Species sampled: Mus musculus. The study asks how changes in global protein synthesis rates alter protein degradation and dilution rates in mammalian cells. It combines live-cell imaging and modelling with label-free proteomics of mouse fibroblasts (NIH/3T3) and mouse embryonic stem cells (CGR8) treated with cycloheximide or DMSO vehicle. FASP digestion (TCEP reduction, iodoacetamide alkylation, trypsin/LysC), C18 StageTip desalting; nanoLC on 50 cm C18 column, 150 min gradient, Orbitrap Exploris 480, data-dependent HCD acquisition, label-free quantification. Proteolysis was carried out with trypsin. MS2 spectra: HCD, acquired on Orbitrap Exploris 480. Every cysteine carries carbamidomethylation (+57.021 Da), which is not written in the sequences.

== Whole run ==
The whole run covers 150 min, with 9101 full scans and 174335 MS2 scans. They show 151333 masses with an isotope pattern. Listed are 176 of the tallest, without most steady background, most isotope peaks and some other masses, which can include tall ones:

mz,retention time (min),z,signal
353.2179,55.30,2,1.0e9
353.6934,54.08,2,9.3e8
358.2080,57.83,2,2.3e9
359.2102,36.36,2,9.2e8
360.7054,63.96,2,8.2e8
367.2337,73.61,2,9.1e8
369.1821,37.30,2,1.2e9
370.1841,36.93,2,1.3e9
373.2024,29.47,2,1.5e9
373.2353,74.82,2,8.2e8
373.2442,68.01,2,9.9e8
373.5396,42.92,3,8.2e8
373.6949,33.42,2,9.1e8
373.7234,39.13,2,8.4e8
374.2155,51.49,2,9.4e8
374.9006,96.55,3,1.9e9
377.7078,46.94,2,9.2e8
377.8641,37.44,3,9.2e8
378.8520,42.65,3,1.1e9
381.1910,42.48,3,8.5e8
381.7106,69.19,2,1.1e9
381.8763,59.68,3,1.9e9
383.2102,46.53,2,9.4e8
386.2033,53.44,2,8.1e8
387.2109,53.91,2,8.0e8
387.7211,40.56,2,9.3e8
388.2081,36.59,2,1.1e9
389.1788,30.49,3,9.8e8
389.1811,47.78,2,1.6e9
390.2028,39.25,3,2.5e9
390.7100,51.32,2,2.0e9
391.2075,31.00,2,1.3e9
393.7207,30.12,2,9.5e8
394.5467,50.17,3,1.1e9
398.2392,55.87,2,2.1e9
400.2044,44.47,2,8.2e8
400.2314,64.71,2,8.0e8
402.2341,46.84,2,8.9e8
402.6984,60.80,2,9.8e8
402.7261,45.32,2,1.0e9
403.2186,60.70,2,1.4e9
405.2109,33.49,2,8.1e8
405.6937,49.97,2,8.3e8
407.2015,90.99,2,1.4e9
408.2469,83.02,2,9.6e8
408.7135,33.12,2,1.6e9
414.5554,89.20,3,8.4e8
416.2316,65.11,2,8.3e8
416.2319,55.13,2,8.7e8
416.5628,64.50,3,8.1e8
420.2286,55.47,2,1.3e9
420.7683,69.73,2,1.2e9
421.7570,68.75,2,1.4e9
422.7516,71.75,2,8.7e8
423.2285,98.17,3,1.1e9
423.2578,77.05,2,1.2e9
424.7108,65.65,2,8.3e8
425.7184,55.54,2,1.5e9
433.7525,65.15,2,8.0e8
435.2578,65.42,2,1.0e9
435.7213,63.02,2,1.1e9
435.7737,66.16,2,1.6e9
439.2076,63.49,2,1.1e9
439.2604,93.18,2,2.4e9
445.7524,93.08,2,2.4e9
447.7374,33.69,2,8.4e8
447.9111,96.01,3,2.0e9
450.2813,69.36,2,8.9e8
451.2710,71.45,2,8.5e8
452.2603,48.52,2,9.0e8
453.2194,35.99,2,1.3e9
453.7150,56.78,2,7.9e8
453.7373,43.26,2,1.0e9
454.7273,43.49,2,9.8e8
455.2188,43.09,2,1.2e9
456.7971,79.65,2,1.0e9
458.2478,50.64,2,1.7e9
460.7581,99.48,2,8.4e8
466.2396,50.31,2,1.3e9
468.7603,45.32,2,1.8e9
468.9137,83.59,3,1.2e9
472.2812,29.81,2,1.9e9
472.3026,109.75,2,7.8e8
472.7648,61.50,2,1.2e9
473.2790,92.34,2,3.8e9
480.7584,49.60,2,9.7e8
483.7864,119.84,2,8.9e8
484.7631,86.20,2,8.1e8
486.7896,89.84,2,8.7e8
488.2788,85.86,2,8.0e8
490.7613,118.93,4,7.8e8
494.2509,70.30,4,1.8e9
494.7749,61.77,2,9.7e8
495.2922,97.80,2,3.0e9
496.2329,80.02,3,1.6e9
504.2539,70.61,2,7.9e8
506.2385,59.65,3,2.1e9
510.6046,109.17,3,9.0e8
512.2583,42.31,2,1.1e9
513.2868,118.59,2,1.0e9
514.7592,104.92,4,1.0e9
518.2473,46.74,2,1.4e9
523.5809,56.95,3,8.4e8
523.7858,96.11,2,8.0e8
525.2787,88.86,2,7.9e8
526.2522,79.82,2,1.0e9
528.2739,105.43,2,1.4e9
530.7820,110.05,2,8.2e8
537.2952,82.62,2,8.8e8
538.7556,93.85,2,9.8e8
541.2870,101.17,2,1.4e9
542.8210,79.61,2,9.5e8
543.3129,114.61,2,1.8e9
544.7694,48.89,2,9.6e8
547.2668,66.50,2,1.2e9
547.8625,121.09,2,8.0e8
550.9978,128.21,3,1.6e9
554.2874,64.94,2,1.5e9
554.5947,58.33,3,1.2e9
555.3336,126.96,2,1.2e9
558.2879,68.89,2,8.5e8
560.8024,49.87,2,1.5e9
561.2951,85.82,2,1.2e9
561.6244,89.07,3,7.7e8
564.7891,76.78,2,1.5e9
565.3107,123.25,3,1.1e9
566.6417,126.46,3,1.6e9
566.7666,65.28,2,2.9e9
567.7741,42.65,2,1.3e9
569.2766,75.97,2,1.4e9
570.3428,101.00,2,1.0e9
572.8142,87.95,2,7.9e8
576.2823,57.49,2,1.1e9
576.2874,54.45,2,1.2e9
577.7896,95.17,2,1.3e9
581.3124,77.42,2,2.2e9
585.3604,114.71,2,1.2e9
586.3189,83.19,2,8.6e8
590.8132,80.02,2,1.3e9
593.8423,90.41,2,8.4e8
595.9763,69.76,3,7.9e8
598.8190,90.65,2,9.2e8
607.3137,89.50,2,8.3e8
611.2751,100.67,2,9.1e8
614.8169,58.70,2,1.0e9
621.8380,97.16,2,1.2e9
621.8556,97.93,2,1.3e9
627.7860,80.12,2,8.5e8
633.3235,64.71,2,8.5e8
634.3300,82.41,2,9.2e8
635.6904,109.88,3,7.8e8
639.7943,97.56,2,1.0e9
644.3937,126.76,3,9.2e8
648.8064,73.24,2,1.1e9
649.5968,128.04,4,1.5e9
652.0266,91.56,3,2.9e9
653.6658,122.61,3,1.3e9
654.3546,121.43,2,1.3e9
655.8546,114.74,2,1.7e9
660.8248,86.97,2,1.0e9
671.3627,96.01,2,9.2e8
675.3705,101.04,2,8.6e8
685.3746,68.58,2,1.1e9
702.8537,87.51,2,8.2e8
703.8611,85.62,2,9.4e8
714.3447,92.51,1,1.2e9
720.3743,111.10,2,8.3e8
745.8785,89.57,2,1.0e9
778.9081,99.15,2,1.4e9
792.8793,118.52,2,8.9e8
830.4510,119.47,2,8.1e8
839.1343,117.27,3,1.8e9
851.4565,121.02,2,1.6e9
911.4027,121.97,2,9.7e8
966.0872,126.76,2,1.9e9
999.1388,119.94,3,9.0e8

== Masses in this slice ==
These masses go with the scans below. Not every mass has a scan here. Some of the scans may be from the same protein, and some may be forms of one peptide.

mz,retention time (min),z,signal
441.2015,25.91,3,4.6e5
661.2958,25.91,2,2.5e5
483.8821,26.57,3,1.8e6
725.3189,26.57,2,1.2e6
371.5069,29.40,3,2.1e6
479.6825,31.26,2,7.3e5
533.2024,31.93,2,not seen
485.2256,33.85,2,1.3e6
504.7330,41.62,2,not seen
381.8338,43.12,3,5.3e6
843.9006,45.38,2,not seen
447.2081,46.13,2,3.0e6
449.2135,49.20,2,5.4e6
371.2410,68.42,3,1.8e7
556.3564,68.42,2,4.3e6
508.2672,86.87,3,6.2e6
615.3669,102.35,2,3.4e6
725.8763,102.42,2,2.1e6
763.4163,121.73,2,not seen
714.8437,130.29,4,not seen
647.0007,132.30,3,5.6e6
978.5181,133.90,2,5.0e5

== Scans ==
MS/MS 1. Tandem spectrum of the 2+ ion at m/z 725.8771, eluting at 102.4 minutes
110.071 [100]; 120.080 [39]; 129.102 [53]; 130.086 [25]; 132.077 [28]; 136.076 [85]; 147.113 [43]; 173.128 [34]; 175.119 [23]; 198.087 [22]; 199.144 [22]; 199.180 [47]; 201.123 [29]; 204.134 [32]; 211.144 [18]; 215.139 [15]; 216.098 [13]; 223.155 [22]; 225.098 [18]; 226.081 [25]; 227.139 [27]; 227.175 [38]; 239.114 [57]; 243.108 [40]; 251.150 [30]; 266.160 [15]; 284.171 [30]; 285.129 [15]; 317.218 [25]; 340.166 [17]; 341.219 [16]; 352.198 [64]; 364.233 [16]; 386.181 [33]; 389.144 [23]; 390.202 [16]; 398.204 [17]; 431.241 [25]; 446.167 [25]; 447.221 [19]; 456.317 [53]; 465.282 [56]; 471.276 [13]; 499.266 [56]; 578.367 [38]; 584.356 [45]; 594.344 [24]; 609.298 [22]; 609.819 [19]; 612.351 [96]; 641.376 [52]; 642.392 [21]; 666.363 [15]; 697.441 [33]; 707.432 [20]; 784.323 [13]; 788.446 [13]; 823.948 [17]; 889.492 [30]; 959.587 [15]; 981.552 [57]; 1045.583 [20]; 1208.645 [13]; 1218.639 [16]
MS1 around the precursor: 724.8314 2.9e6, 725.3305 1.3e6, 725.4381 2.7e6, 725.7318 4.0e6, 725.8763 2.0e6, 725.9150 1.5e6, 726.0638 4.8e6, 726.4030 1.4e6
Fragment ions: imm(H) at 110.071; imm(F) at 120.080; y1-18 at 129.102; y1-17 at 130.086; imm(Y) at 136.076; y1 at 147.113; b2-18 at 225.098; b2-17 at 226.081; b2 at 243.108; y2-18 at 266.160; y2 at 284.171; b3-17 at 389.144; y3 at 431.241; b4-17 at 446.167; y5 at 641.376; y6 at 788.446; y7 at 889.492; y9 at 1045.583; y10 at 1208.645
Potential peptides:
* QNYGVTFPIFHK (very high, 99%)
Source protein: Probable glutathione peroxidase 8 (Gpx8, Q9D7B7)

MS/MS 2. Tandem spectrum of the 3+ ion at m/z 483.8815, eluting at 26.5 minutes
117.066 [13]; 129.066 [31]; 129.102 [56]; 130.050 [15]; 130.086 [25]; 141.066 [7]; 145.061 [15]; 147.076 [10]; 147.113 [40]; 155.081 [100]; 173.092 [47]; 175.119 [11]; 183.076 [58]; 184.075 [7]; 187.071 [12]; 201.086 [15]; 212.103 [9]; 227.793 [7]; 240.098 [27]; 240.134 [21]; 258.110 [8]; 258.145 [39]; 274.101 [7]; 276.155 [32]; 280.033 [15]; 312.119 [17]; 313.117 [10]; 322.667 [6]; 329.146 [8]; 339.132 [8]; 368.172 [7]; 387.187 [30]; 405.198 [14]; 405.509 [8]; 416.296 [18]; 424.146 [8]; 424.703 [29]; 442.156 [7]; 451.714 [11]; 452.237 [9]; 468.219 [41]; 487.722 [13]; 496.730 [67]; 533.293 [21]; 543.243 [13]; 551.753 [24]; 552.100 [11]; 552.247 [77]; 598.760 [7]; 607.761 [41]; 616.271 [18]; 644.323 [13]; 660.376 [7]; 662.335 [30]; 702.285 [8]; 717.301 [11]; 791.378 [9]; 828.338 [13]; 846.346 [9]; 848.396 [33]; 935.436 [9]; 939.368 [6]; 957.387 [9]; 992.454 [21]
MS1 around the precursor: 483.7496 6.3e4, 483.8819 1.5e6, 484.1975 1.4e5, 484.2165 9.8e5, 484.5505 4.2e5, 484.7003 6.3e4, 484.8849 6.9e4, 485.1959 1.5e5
Fragment ions: internal GS-28 at 117.066; y1-18 at 129.102; y1-17 at 130.086; internal GS at 145.061; y1 at 147.113; a2 at 173.092; b2-18 at 183.076; internal GE at 187.071; b2 at 201.086; internal EQ-18 at 240.098; internal EQ at 258.110; y2-18 at 258.145; internal SGE at 274.101; y2 at 276.155; b3-18 at 312.119; y5-18^2+ at 322.667; internal AEQ at 329.146; y3-18 at 387.187; y3 at 405.198; y7^2+ at 424.703; y8^2+ at 468.219; y9-18^2+ at 487.722; y9^2+ at 496.730; y4 at 533.293; y10-18^2+ at 551.753; y10-17^2+ at 552.247; y11-18^2+ at 616.271; y5-18 at 644.323; y5 at 662.335; y6 at 791.378; y7 at 848.396; y8 at 935.436; y9 at 992.454
Potential peptides:
* EAEQGSGEEKEEK (very high, 99%)
Source protein: ATP-binding cassette sub-family F member 1 (Abcf1, Q6P542)

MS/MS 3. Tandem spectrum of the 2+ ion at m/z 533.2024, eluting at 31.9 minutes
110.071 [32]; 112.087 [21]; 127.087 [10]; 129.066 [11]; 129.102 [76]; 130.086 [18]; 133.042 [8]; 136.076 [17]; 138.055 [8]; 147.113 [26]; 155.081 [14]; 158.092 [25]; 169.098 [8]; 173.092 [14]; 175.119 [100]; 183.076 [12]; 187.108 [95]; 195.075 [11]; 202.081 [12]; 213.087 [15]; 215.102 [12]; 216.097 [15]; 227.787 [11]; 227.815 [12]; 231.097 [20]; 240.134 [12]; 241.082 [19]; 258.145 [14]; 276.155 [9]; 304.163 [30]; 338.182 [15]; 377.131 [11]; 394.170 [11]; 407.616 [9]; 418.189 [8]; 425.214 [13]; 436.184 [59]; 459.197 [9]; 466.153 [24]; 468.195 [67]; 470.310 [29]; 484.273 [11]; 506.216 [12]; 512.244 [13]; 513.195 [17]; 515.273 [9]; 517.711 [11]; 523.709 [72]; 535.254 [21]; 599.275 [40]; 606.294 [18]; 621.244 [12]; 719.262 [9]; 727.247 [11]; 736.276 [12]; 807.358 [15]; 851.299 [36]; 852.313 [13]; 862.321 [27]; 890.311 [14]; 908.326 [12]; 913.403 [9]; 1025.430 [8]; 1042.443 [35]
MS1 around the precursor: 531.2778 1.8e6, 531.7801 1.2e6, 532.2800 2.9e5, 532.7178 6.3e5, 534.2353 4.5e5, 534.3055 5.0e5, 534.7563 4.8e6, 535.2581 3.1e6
Fragment ions: imm(R-17) at 112.087; y1-17 at 158.092; y1 at 175.119; a2 at 187.108; b2 at 215.102; y2 at 304.163; y4 at 506.216; y5 at 621.244; y6-17 at 719.262; y6 at 736.276; y7 at 851.299
Potential peptides:
* DVDDDSDER (very high, 99%)
Source protein: ATP-binding cassette sub-family F member 1 (Abcf1, Q6P542)

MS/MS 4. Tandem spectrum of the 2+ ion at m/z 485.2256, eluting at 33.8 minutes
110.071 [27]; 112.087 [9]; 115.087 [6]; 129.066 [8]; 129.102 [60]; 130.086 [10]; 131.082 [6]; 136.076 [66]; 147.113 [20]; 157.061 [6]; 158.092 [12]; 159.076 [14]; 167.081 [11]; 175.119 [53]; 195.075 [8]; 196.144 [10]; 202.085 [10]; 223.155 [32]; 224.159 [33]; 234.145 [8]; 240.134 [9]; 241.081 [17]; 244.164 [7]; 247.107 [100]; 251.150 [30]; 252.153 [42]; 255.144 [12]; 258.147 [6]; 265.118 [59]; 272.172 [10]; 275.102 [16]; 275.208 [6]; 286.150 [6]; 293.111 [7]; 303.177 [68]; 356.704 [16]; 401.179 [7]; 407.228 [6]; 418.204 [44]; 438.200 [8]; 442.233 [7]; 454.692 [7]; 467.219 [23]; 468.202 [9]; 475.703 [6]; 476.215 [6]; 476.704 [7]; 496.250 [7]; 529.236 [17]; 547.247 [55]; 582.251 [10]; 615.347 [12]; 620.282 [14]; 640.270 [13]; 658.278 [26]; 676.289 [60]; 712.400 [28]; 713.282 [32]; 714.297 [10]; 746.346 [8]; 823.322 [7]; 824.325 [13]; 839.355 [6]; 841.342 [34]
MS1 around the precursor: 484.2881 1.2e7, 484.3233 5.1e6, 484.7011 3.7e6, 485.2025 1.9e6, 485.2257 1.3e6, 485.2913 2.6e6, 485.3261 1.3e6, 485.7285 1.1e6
Fragment ions: imm(R-17) at 112.087; imm(Y) at 136.076; y1-17 at 158.092; y1 at 175.119; b2-17 at 240.134; y2-18 at 286.150; y3 at 467.219; precursor-18^2+ at 476.215; precursor-17^2+ at 476.704; y4 at 582.251; y5 at 713.282; y6-18 at 823.322; y6-17 at 824.325; y6 at 841.342
Potential peptides:
* KQMDYER (very high, 98%)
Source protein: ATP-binding cassette sub-family F member 1 (Abcf1, Q6P542)

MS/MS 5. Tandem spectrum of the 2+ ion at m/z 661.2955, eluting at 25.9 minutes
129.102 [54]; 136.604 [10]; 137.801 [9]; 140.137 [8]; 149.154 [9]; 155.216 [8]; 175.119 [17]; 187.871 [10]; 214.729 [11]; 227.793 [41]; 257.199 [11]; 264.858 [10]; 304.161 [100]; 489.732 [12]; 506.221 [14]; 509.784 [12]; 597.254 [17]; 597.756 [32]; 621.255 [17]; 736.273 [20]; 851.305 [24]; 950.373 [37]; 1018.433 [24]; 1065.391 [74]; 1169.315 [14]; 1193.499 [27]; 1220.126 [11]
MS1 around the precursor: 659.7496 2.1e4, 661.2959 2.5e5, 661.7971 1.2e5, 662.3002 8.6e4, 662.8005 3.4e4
Relative to scan 3, the neutral mass is about 256.19 Da heavier. Shared peaks include that scan's y1, y2, y4, y5, y6 and y7.
Fragment ions: y1 at 175.119; b2 at 257.199; y2 at 304.161; y4 at 506.221; y10^2+ at 597.254; y5 at 621.255; y6 at 736.273; y7 at 851.305; y8 at 950.373; b9 at 1018.433; y9 at 1065.391; y10 at 1193.499
Potential peptides:
* KKDVDDDSDER (very high, 99%)
Source protein: ATP-binding cassette sub-family F member 1 (Abcf1, Q6P542)

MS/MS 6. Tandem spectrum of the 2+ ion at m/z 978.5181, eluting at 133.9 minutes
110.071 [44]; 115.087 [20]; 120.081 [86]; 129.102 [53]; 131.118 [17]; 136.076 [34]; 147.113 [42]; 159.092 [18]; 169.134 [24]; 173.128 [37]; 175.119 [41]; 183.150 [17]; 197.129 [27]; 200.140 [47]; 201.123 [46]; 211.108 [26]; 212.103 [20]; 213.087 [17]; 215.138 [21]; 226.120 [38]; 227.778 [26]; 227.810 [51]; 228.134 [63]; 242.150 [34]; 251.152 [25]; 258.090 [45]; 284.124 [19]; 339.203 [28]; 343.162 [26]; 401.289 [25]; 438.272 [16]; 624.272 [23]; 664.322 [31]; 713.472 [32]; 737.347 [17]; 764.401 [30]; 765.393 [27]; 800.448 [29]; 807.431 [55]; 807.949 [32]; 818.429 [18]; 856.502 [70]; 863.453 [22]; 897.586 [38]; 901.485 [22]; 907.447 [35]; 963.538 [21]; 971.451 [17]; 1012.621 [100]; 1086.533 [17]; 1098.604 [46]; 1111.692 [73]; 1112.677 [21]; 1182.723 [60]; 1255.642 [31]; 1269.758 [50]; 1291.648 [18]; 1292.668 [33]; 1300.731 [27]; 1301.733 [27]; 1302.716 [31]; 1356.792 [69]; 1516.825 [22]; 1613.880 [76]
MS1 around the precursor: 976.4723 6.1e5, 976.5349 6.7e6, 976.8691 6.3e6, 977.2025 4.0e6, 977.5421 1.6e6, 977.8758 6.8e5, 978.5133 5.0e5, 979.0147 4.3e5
Fragment ions: y1 at 175.119; a2 at 200.140; b2-17 at 211.108; b2 at 228.134; b3 at 343.162; y3 at 401.289; y6 at 713.472; y15^2+ at 807.431; y8 at 897.586; y9 at 1012.621; y10 at 1111.692; y11 at 1182.723; y12 at 1269.758; y13 at 1356.792; y14 at 1516.825; y15 at 1613.880
Potential peptides:
* NLDPCSSAVDALQALLLR (very high, 99%)
Source protein: Maestro heat-like repeat-containing protein family member 1 (Mroh1, E0CZ22)

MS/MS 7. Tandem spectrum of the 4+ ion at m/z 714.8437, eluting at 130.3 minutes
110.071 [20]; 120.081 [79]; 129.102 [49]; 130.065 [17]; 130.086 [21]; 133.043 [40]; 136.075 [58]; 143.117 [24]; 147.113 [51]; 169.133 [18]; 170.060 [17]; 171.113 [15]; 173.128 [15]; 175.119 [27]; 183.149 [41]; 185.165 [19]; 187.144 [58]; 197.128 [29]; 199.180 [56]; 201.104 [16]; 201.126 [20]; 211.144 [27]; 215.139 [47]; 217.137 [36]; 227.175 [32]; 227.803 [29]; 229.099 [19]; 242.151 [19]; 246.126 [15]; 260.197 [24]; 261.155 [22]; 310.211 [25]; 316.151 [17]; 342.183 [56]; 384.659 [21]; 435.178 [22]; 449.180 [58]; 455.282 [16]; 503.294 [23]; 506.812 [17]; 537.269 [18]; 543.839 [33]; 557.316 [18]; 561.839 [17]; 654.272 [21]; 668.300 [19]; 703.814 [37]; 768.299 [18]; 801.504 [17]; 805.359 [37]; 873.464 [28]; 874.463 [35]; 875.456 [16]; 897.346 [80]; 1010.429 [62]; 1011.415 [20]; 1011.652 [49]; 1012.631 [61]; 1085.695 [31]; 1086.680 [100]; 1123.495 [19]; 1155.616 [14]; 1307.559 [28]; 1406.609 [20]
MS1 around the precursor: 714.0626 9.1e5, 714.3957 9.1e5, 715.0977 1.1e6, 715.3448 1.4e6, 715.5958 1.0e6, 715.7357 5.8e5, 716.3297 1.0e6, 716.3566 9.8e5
Fragment ions: imm(H) at 110.071; imm(F) at 120.081; y1-18 at 129.102; y1-17 at 130.086; a1 at 133.043; y1 at 147.113; a2 at 246.126; y2 at 261.155; b6^2+ at 384.659; b7^2+ at 449.180; y4 at 537.269; y10^2+ at 654.272; y5 at 668.300; y11^2+ at 703.814; b6 at 768.299; y6 at 805.359; b7 at 897.346; b8 at 1010.429; y10 at 1307.559; y11 at 1406.609
Potential peptides:
* CIDHNQEILLTIVNDCIHMFENK (high, 90%)
Source protein: Carnosine N-methyltransferase (Carnmt1, Q80UY1)

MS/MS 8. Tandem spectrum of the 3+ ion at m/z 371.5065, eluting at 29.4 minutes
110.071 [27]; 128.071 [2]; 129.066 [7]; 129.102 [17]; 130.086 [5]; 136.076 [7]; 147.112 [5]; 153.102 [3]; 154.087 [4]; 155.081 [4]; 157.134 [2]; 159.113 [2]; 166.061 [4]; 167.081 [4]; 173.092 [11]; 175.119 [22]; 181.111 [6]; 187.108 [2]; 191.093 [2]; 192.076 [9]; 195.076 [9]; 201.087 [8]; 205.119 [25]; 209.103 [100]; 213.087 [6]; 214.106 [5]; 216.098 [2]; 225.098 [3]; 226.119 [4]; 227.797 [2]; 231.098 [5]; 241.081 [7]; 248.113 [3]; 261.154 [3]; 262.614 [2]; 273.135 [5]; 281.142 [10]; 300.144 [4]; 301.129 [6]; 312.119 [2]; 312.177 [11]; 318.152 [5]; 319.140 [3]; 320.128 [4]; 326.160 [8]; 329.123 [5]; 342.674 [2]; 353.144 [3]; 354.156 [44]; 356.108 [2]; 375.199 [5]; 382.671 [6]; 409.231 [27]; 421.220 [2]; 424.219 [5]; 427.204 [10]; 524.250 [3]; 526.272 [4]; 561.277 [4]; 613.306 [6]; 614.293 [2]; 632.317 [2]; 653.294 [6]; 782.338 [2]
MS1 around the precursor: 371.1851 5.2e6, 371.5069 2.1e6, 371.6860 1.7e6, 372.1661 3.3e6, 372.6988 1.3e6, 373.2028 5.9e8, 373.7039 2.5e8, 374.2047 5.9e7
Fragment ions: imm(H) at 110.071; y1 at 175.119; a2 at 225.098; b4^2+ at 262.614; b5^2+ at 320.128; y3 at 375.199
Potential peptides:
* DHRDDVAER (high, 90%)
Source protein: Maestro heat-like repeat-containing protein family member 1 (Mroh1, E0CZ22)

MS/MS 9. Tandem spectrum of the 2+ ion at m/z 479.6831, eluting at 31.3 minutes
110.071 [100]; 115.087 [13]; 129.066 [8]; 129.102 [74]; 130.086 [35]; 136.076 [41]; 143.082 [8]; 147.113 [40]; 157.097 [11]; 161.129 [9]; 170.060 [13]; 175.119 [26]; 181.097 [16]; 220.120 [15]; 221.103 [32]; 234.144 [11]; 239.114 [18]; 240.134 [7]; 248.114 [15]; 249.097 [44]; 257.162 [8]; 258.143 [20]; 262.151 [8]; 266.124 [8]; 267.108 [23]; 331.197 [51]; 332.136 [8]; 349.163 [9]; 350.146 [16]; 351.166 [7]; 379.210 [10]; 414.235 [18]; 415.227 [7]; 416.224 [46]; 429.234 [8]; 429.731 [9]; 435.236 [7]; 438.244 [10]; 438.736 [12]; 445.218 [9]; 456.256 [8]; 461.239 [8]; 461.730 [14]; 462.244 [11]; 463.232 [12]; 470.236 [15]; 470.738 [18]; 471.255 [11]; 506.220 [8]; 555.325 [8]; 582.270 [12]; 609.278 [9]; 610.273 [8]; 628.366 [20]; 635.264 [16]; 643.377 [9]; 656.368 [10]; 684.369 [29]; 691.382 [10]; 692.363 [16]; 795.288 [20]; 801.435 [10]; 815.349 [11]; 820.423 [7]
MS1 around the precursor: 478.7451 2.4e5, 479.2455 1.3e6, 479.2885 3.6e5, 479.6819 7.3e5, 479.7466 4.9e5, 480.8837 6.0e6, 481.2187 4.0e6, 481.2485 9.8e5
Fragment ions: imm(Y) at 136.076; y1 at 175.119; y2 at 262.151; y4 at 506.220; y5 at 635.264; y6 at 795.288
Potential peptides:
* YCEDESR (high, 90%)
Source protein: Symplekin (Sympk, Q80X82)

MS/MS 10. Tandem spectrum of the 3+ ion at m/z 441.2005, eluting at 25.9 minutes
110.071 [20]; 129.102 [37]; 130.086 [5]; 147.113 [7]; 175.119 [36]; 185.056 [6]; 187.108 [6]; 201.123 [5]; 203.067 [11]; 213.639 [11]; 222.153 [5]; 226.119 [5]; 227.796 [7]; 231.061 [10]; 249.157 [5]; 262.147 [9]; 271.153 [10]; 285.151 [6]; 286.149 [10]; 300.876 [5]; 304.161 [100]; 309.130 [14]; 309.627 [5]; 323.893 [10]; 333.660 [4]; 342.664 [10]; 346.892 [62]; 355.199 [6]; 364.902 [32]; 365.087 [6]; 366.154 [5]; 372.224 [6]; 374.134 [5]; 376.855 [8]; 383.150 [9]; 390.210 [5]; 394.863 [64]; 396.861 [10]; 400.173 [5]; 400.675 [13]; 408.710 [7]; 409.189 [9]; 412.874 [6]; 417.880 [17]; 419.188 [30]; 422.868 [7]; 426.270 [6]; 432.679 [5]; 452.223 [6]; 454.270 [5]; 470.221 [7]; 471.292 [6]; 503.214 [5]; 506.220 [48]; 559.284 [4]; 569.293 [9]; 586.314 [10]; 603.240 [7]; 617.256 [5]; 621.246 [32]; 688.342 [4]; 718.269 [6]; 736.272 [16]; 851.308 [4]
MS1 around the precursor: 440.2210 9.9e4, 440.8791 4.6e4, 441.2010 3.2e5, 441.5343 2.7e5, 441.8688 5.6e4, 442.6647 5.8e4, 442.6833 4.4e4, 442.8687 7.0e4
The same neutral mass as scan 5, at another charge and at about the same time. Recurring here: scan 5's y1, y2, y4, y5, y6 and y7.
Fragment ions: b2^2+ at 129.102; y1 at 175.119; internal DS-18 at 185.056; internal DS at 203.067; internal DD at 231.061; b5-17^2+ at 285.151; y2-18 at 286.149; y2 at 304.161; b6-17^2+ at 342.664; b3-17 at 355.199; b3 at 372.224; b7-17^2+ at 400.173; y3 at 419.188; b4-17 at 454.270; b4 at 471.292; y4 at 506.220; b5-17 at 569.293; b5 at 586.314; y5-18 at 603.240; y5 at 621.246; y6-18 at 718.269; y6 at 736.272; y7 at 851.308
Potential peptides:
* KKDVDDDSDER (very high, 99%)
Source protein: ATP-binding cassette sub-family F member 1 (Abcf1, Q6P542)

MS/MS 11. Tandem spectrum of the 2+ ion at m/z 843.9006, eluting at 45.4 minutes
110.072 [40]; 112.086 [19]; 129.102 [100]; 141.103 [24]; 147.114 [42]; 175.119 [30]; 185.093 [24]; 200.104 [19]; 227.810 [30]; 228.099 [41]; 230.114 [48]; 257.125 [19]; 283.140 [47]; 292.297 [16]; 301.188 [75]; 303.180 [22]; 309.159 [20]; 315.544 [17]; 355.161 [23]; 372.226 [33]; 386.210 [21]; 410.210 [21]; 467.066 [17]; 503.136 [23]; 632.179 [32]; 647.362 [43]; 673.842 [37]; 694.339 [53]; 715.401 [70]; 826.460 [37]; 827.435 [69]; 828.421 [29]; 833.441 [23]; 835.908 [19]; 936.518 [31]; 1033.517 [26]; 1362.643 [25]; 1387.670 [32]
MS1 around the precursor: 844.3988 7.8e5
Fragment ions: nothing assigned
Potential peptides: unassigned

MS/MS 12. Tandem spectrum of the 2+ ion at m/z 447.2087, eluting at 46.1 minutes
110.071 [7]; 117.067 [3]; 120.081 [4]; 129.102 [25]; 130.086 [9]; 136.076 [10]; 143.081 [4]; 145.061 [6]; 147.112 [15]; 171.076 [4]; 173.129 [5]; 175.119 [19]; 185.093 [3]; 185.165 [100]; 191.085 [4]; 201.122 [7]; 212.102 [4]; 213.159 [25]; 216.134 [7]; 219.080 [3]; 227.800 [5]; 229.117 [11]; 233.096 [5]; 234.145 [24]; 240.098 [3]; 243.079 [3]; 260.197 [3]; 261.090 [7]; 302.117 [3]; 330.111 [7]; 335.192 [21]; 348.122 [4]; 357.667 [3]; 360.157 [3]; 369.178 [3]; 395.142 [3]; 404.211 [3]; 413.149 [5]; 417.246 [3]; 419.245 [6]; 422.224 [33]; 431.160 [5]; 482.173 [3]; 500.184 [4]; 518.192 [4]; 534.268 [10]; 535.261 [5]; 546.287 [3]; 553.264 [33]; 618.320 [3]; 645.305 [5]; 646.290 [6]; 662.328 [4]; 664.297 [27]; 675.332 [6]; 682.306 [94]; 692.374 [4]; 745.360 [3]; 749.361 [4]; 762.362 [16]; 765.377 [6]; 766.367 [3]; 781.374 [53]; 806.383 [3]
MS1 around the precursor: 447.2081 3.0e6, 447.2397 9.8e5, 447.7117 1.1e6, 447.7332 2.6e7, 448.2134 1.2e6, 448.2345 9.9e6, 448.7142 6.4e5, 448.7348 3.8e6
Fragment ions: a2 at 117.067; b2 at 145.061; y1 at 175.119; b4 at 360.157; y3 at 419.245; y4 at 534.268; y5-17 at 645.305; y5 at 662.328; y6 at 749.361; y7 at 806.383
Potential peptides:
* SGSQDMLR (high, 90%)
Source protein: Maestro heat-like repeat-containing protein family member 1 (Mroh1, E0CZ22)
Apparently also in the isolation window: IVEMSTSK [z=2] - y1 at 147.112; b2 at 213.159; y2 at 234.145; y3 at 335.192; y4 at 422.224; y5 at 553.264; y6 at 682.306; y7 at 781.374

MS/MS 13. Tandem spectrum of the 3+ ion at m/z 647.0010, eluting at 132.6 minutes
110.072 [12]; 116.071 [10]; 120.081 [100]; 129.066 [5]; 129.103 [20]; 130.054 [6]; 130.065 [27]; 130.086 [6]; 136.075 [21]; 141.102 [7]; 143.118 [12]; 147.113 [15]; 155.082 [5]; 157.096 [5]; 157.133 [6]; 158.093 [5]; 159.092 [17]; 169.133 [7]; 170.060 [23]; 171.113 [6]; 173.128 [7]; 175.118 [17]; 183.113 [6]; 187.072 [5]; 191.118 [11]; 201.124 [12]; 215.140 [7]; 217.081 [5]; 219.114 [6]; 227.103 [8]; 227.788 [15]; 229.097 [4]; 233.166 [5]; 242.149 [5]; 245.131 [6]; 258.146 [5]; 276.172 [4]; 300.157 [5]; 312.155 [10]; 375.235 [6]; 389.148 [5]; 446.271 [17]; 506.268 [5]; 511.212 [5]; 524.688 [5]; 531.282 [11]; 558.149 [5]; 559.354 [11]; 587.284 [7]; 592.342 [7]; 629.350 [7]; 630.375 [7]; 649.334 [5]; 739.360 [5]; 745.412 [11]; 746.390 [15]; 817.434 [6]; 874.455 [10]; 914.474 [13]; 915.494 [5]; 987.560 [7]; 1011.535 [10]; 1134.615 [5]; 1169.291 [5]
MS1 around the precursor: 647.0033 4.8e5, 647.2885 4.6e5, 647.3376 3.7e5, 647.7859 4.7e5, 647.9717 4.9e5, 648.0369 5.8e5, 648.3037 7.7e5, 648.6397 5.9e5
Fragment ions: imm(F) at 120.081; y1-17 at 158.093; y1 at 175.118; a2 at 191.118; b2 at 219.114; y2 at 276.172; internal DAL at 300.157; internal PVD at 312.155; y3 at 375.235; y4 at 446.271; y5 at 559.354; internal PVDQF at 587.284; y7 at 745.412; y8 at 874.455; y9 at 987.560; y10 at 1134.615
Potential peptides:
* AFPVDQFFLEDALAVTR (very high, 99%)
Source protein: Putative ATP-dependent RNA helicase DHX57 (Dhx57, Q6P5D3)

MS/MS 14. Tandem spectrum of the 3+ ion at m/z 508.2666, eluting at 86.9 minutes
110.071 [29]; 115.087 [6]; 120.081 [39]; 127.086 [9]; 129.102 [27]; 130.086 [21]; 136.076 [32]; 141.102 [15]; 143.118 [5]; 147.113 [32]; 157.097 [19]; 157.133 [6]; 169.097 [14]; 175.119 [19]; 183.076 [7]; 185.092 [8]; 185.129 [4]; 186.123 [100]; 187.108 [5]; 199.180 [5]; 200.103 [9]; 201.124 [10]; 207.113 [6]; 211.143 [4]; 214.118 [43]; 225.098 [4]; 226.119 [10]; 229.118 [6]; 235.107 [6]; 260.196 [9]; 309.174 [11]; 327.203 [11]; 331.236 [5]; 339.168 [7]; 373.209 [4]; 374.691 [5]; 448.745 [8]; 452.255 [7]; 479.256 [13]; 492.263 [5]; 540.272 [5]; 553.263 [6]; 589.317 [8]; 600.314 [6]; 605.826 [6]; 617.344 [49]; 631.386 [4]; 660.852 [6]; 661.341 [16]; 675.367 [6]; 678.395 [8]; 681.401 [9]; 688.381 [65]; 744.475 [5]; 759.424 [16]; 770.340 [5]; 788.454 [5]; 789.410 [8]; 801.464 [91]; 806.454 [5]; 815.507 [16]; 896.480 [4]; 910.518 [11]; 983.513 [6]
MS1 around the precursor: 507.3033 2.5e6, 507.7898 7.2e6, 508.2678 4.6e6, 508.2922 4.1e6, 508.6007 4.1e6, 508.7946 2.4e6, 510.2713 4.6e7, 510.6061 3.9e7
Fragment ions: imm(H) at 110.071; y1-18 at 129.102; y1-17 at 130.086; y1 at 147.113; a2 at 157.097; b2 at 185.092; y2 at 260.196; y3 at 331.236; y8^2+ at 448.745; y13^3+ at 479.256; y9^2+ at 492.263; b5 at 540.272; y5 at 589.317; y11^2+ at 605.826; y12-18^2+ at 660.852; y12-17^2+ at 661.341; y6 at 688.381; y7 at 759.424; y8 at 896.480; y9 at 983.513
Potential peptides:
* SPQNLSHAVEEALK (very high, 99%)
Source protein: Symplekin (Sympk, Q80X82)

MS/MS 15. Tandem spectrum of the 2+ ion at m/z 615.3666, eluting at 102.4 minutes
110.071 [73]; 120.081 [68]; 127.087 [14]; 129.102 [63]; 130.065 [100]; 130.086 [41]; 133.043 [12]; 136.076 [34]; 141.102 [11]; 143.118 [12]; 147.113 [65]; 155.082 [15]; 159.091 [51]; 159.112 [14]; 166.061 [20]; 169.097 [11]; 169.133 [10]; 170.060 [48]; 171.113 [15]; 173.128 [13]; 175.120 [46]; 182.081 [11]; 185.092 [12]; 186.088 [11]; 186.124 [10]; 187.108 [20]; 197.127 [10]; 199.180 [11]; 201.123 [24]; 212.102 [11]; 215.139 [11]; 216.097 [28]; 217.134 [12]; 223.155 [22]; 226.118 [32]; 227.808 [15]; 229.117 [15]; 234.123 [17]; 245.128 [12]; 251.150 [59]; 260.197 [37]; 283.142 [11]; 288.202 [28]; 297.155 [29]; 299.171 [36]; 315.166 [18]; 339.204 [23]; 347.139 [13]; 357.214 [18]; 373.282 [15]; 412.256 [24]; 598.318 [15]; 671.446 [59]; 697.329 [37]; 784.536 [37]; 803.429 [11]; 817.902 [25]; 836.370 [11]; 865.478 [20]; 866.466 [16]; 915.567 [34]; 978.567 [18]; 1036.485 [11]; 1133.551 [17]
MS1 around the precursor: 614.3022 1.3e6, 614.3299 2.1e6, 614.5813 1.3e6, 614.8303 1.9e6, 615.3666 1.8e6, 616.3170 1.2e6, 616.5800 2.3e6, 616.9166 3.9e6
Fragment ions: y1-18 at 129.102; y1-17 at 130.086; y1 at 147.113; a2 at 159.112; b2-18 at 169.097; b2 at 187.108; y2 at 260.197; b3-18 at 297.155; internal IGQ at 299.171; b3 at 315.166; internal SQM at 347.139; y3 at 373.282; internal IGQI at 412.256; y6 at 671.446; y7 at 784.536; y8 at 915.567
Potential peptides:
* VSQMIGQIILK (very high, 99%)
Source protein: Probable glutathione peroxidase 8 (Gpx8, Q9D7B7)

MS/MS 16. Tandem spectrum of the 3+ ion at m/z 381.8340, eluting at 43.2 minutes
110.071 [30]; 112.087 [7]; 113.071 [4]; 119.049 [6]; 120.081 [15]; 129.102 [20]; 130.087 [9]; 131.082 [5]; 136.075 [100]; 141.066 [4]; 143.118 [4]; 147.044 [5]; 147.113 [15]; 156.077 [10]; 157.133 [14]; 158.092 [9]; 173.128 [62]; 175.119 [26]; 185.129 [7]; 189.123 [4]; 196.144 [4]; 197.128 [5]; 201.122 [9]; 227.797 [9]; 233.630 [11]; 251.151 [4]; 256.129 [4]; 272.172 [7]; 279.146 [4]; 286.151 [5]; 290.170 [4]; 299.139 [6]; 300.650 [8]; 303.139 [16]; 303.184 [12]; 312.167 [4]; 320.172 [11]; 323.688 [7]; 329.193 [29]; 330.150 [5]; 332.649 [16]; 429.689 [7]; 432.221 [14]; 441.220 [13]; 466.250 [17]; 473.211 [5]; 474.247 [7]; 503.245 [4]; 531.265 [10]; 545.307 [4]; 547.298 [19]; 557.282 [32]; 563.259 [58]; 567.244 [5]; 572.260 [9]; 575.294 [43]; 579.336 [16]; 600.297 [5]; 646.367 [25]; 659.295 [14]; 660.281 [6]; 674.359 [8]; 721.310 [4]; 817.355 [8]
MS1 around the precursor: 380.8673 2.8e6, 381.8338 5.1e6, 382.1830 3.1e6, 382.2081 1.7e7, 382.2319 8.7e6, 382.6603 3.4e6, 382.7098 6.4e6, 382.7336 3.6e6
Fragment ions: imm(H) at 110.071; imm(R-17) at 112.087; imm(Y) at 136.075; y1-17 at 158.092; y1 at 175.119; y2-18 at 286.151; a2 at 299.139; y5^2+ at 330.150; y3 at 441.220; y4 at 572.260; y5 at 659.295; y7 at 817.355
Potential peptides:
* YYGTSMHER (very high, 99%)
Source protein: Carnosine N-methyltransferase (Carnmt1, Q80UY1)

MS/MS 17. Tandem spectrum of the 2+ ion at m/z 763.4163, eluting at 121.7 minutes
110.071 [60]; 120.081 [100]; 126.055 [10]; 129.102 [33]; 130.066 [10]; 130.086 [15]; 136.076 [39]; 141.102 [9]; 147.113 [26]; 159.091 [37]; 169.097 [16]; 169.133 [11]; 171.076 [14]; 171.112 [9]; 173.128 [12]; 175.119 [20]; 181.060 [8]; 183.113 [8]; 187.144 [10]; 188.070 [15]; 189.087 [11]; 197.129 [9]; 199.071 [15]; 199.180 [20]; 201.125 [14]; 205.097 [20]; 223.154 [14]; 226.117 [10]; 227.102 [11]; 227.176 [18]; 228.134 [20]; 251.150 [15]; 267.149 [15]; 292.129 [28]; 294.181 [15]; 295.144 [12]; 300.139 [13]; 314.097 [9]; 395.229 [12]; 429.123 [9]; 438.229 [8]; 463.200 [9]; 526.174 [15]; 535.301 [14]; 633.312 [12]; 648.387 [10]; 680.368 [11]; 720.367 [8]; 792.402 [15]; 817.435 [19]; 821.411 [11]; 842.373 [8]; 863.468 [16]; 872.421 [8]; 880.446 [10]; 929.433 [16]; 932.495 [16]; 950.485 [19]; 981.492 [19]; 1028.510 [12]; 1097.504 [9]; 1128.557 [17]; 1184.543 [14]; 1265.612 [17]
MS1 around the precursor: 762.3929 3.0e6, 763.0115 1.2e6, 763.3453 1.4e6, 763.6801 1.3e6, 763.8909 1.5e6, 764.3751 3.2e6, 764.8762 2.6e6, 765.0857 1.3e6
Fragment ions: imm(F) at 120.081; y1-18 at 129.102; y1-17 at 130.086; y1 at 147.113; a2 at 199.180; b2 at 227.176; internal SGF at 292.129; y2 at 294.181; y4 at 438.229; y8 at 929.433; y9 at 1028.510
Potential peptides:
* ILASLVTQFDSGFK (high, 90%)
Source protein: Symplekin (Sympk, Q80X82)

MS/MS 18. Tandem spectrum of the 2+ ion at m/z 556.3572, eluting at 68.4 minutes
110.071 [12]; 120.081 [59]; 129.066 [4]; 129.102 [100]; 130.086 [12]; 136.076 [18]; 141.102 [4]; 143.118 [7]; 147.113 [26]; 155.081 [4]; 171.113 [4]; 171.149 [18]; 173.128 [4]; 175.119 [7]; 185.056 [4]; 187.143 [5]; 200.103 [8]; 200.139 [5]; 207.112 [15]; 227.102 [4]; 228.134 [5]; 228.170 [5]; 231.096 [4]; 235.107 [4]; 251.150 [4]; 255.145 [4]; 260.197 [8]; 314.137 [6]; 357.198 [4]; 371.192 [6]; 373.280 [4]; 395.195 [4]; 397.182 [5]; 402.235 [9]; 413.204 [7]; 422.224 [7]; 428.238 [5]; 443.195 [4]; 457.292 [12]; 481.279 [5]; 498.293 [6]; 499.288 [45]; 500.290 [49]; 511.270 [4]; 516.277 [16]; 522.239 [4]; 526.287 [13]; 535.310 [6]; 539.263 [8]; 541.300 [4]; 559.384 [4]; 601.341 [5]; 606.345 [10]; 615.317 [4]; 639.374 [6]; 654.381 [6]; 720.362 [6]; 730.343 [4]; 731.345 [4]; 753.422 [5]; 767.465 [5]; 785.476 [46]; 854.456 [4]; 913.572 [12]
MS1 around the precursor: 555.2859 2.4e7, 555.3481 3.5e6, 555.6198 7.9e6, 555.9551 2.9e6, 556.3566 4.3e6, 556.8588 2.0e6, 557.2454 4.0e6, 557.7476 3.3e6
Fragment ions: y1-18 at 129.102; y1-17 at 130.086; y1 at 147.113; a2 at 171.149; y2 at 260.197; internal PES at 314.137; y3 at 373.280; internal PESV at 413.204; y8^2+ at 457.292; internal PESVL at 526.287; y5 at 559.384; internal PESVLI at 639.374; y7-18 at 767.465; y7 at 785.476; y8 at 913.572
Potential peptides:
* VVKPESVLIK (very high, 99%)
Source protein: Symplekin (Sympk, Q80X82)

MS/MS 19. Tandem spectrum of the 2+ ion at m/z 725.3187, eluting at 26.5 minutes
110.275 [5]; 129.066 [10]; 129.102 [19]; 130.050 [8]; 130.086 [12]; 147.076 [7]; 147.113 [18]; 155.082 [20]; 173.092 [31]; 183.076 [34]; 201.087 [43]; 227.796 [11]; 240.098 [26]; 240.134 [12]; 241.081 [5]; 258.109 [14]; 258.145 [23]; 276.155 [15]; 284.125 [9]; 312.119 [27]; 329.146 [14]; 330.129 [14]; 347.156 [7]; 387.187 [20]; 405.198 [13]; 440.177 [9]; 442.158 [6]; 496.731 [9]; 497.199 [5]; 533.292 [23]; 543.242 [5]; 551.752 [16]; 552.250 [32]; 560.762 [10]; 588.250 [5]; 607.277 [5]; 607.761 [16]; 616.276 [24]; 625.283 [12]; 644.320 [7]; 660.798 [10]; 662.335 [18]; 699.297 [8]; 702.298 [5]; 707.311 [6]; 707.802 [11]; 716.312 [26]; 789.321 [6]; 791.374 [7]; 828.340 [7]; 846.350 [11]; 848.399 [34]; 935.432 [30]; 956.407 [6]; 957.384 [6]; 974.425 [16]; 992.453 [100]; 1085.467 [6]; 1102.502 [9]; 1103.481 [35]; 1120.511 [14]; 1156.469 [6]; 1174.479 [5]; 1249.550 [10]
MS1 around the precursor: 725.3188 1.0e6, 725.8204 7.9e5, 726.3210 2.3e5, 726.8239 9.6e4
Same neutral mass as scan 2, in a different charge state and at about the same time. Shared peaks include scan 2's y3, y4, y5, y6, y7, y8, y9 and y9^2+.
Fragment ions: y1-18 at 129.102; y1-17 at 130.086; y1 at 147.113; a2 at 173.092; b2-18 at 183.076; b2 at 201.087; internal EQ-18 at 240.098; internal EQ at 258.109; y2-18 at 258.145; y2 at 276.155; b3-18 at 312.119; internal AEQ at 329.146; b3 at 330.129; y3-18 at 387.187; y3 at 405.198; b4-18 at 440.177; y9^2+ at 496.731; b5-18 at 497.199; y4 at 533.292; y10-18^2+ at 551.752; y10-17^2+ at 552.250; y10^2+ at 560.762; y11-18^2+ at 616.276; y11^2+ at 625.283; y5-18 at 644.320; y12^2+ at 660.798; y5 at 662.335; precursor-18^2+ at 716.312; y6 at 791.374; y7 at 848.399; y8 at 935.432; y9 at 992.453; y10-18 at 1102.502; y10-17 at 1103.481; y10 at 1120.511; b11-18 at 1156.469; b11 at 1174.479; y11 at 1249.550
Potential peptides:
* EAEQGSGEEKEEK (very high, 99%)
Source protein: ATP-binding cassette sub-family F member 1 (Abcf1, Q6P542)

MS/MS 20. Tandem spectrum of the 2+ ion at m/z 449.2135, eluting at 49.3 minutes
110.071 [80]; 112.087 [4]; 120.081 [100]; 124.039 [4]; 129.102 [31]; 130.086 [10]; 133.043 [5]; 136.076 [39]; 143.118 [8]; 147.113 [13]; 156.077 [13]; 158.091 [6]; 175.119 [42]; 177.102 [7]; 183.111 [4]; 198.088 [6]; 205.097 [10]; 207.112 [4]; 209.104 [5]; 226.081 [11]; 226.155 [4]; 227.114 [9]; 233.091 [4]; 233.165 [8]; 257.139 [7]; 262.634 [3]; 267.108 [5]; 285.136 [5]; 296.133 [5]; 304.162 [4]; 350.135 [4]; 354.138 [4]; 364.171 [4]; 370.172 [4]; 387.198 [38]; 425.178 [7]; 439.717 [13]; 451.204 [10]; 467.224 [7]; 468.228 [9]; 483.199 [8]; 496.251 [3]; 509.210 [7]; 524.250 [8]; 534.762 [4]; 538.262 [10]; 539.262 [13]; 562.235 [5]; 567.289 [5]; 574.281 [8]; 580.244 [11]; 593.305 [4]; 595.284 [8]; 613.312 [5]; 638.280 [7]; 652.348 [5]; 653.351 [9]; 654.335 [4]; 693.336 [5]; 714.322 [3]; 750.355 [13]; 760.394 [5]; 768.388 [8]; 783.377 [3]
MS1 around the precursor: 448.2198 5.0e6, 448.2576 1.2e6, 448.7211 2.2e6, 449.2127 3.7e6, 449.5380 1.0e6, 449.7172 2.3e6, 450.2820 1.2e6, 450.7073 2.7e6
Fragment ions: imm(H) at 110.071; imm(F) at 120.081; y1 at 156.077; a2 at 177.102; b2 at 205.097; y2-18 at 209.104; y2 at 227.114; internal SHA at 296.133; internal ESH at 354.138; y3 at 364.171; internal ESHA at 425.178; y4 at 451.204; internal LESH at 467.224; y5-18 at 562.235; y5 at 580.244; y6 at 693.336; y7 at 750.355
Potential peptides:
* FGLESHAH (very high, 98%)
Source protein: ATP-binding cassette sub-family F member 1 (Abcf1, Q6P542)

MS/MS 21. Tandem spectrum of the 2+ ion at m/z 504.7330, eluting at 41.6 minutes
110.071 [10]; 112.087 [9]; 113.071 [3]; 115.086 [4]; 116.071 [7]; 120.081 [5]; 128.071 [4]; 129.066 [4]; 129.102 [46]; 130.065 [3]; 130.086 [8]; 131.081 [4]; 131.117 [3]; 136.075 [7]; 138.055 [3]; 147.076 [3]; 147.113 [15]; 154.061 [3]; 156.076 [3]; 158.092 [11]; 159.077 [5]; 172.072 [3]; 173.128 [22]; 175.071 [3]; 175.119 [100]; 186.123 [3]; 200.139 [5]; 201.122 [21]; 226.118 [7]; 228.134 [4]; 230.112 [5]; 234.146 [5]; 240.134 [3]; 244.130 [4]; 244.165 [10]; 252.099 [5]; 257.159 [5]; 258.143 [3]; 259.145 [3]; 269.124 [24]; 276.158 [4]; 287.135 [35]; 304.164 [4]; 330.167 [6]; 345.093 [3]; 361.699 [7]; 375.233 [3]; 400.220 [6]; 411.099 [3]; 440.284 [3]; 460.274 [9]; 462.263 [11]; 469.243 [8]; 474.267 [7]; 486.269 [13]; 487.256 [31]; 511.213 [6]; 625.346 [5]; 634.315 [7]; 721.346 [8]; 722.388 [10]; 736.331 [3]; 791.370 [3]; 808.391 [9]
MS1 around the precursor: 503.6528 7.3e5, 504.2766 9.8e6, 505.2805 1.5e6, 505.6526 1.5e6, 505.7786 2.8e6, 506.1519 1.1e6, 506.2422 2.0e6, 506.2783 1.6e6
Fragment ions: imm(R-17) at 112.087; y1-17 at 158.092; y1 at 175.119; y3 at 375.233; y4 at 462.263; y6 at 634.315; y7 at 721.346; y8 at 808.391
Potential peptides:
* [Acetyl]-ASSSGDSVTR (very high, 99%)
Source protein: Symplekin (Sympk, Q80X82)

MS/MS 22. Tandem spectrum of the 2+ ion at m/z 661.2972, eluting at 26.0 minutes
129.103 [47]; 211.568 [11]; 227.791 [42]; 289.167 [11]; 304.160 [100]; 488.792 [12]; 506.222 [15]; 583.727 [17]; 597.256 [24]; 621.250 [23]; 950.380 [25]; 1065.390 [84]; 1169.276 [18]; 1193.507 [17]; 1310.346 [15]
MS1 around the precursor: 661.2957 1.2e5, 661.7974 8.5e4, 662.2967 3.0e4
Same neutral mass as scan 10, at another charge and at about the same time. Shared peaks include scan 10's y2, y4 and y5.
Fragment ions: y2 at 304.160; y4 at 506.222; y10^2+ at 597.256; y5 at 621.250; y8 at 950.380; y9 at 1065.390; y10 at 1193.507
Potential peptides:
* KKDVDDDSDER (very high, 99%)
Source protein: ATP-binding cassette sub-family F member 1 (Abcf1, Q6P542)

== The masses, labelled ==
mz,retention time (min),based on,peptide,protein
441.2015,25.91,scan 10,KKDVDDDSDER,Abcf1
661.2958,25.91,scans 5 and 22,KKDVDDDSDER,Abcf1
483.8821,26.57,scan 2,EAEQGSGEEKEEK,Abcf1
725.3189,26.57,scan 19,EAEQGSGEEKEEK,Abcf1
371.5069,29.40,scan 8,DHRDDVAER,Mroh1
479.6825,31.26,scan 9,YCEDESR,Sympk
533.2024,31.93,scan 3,DVDDDSDER,Abcf1
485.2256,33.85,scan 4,KQMDYER,Abcf1
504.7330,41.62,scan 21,[Acetyl]-ASSSGDSVTR,Sympk
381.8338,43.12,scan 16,YYGTSMHER,Carnmt1
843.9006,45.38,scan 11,not assigned,-
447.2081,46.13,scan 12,SGSQDMLR,Mroh1
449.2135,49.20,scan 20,FGLESHAH,Abcf1
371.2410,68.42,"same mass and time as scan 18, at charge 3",VVKPESVLIK,Sympk
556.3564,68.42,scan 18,VVKPESVLIK,Sympk
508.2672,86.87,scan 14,SPQNLSHAVEEALK,Sympk
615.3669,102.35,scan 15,VSQMIGQIILK,Gpx8
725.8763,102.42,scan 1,QNYGVTFPIFHK,Gpx8
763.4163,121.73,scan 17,ILASLVTQFDSGFK,Sympk
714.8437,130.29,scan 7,CIDHNQEILLTIVNDCIHMFENK,Carnmt1
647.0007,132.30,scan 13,AFPVDQFFLEDALAVTR,Dhx57
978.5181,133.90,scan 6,NLDPCSSAVDALQALLLR,Mroh1

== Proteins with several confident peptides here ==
- Scans 1 and 15: 2 peptides of Probable glutathione peroxidase 8 (Gpx8, Q9D7B7). These scans cover residues 128-139 and 194-204 of its 209 residues.
- Scans 2, 3, 4, 5, 10, 19, 20 and 22: 5 peptides of ATP-binding cassette sub-family F member 1 (Abcf1, Q6P542). These scans cover residues 83-93, 220-232, 255-261 and 721-728 of its 837 residues.
- Scans 6, 8 and 12: 3 peptides of Maestro heat-like repeat-containing protein family member 1 (Mroh1, E0CZ22). These scans cover residues 1006-1014 and 1258-1283 of its 1640 residues.
- Scans 7 and 16: 2 peptides of Carnosine N-methyltransferase (Carnmt1, Q80UY1). These scans cover residues 66-74 and 106-128 of its 400 residues.
- Scans 9, 14, 17, 18 and 21: 5 peptides of Symplekin (Sympk, Q80X82). These scans cover residues 2-11, 481-490, 588-601, 685-691 and 1260-1273 of its 1288 residues.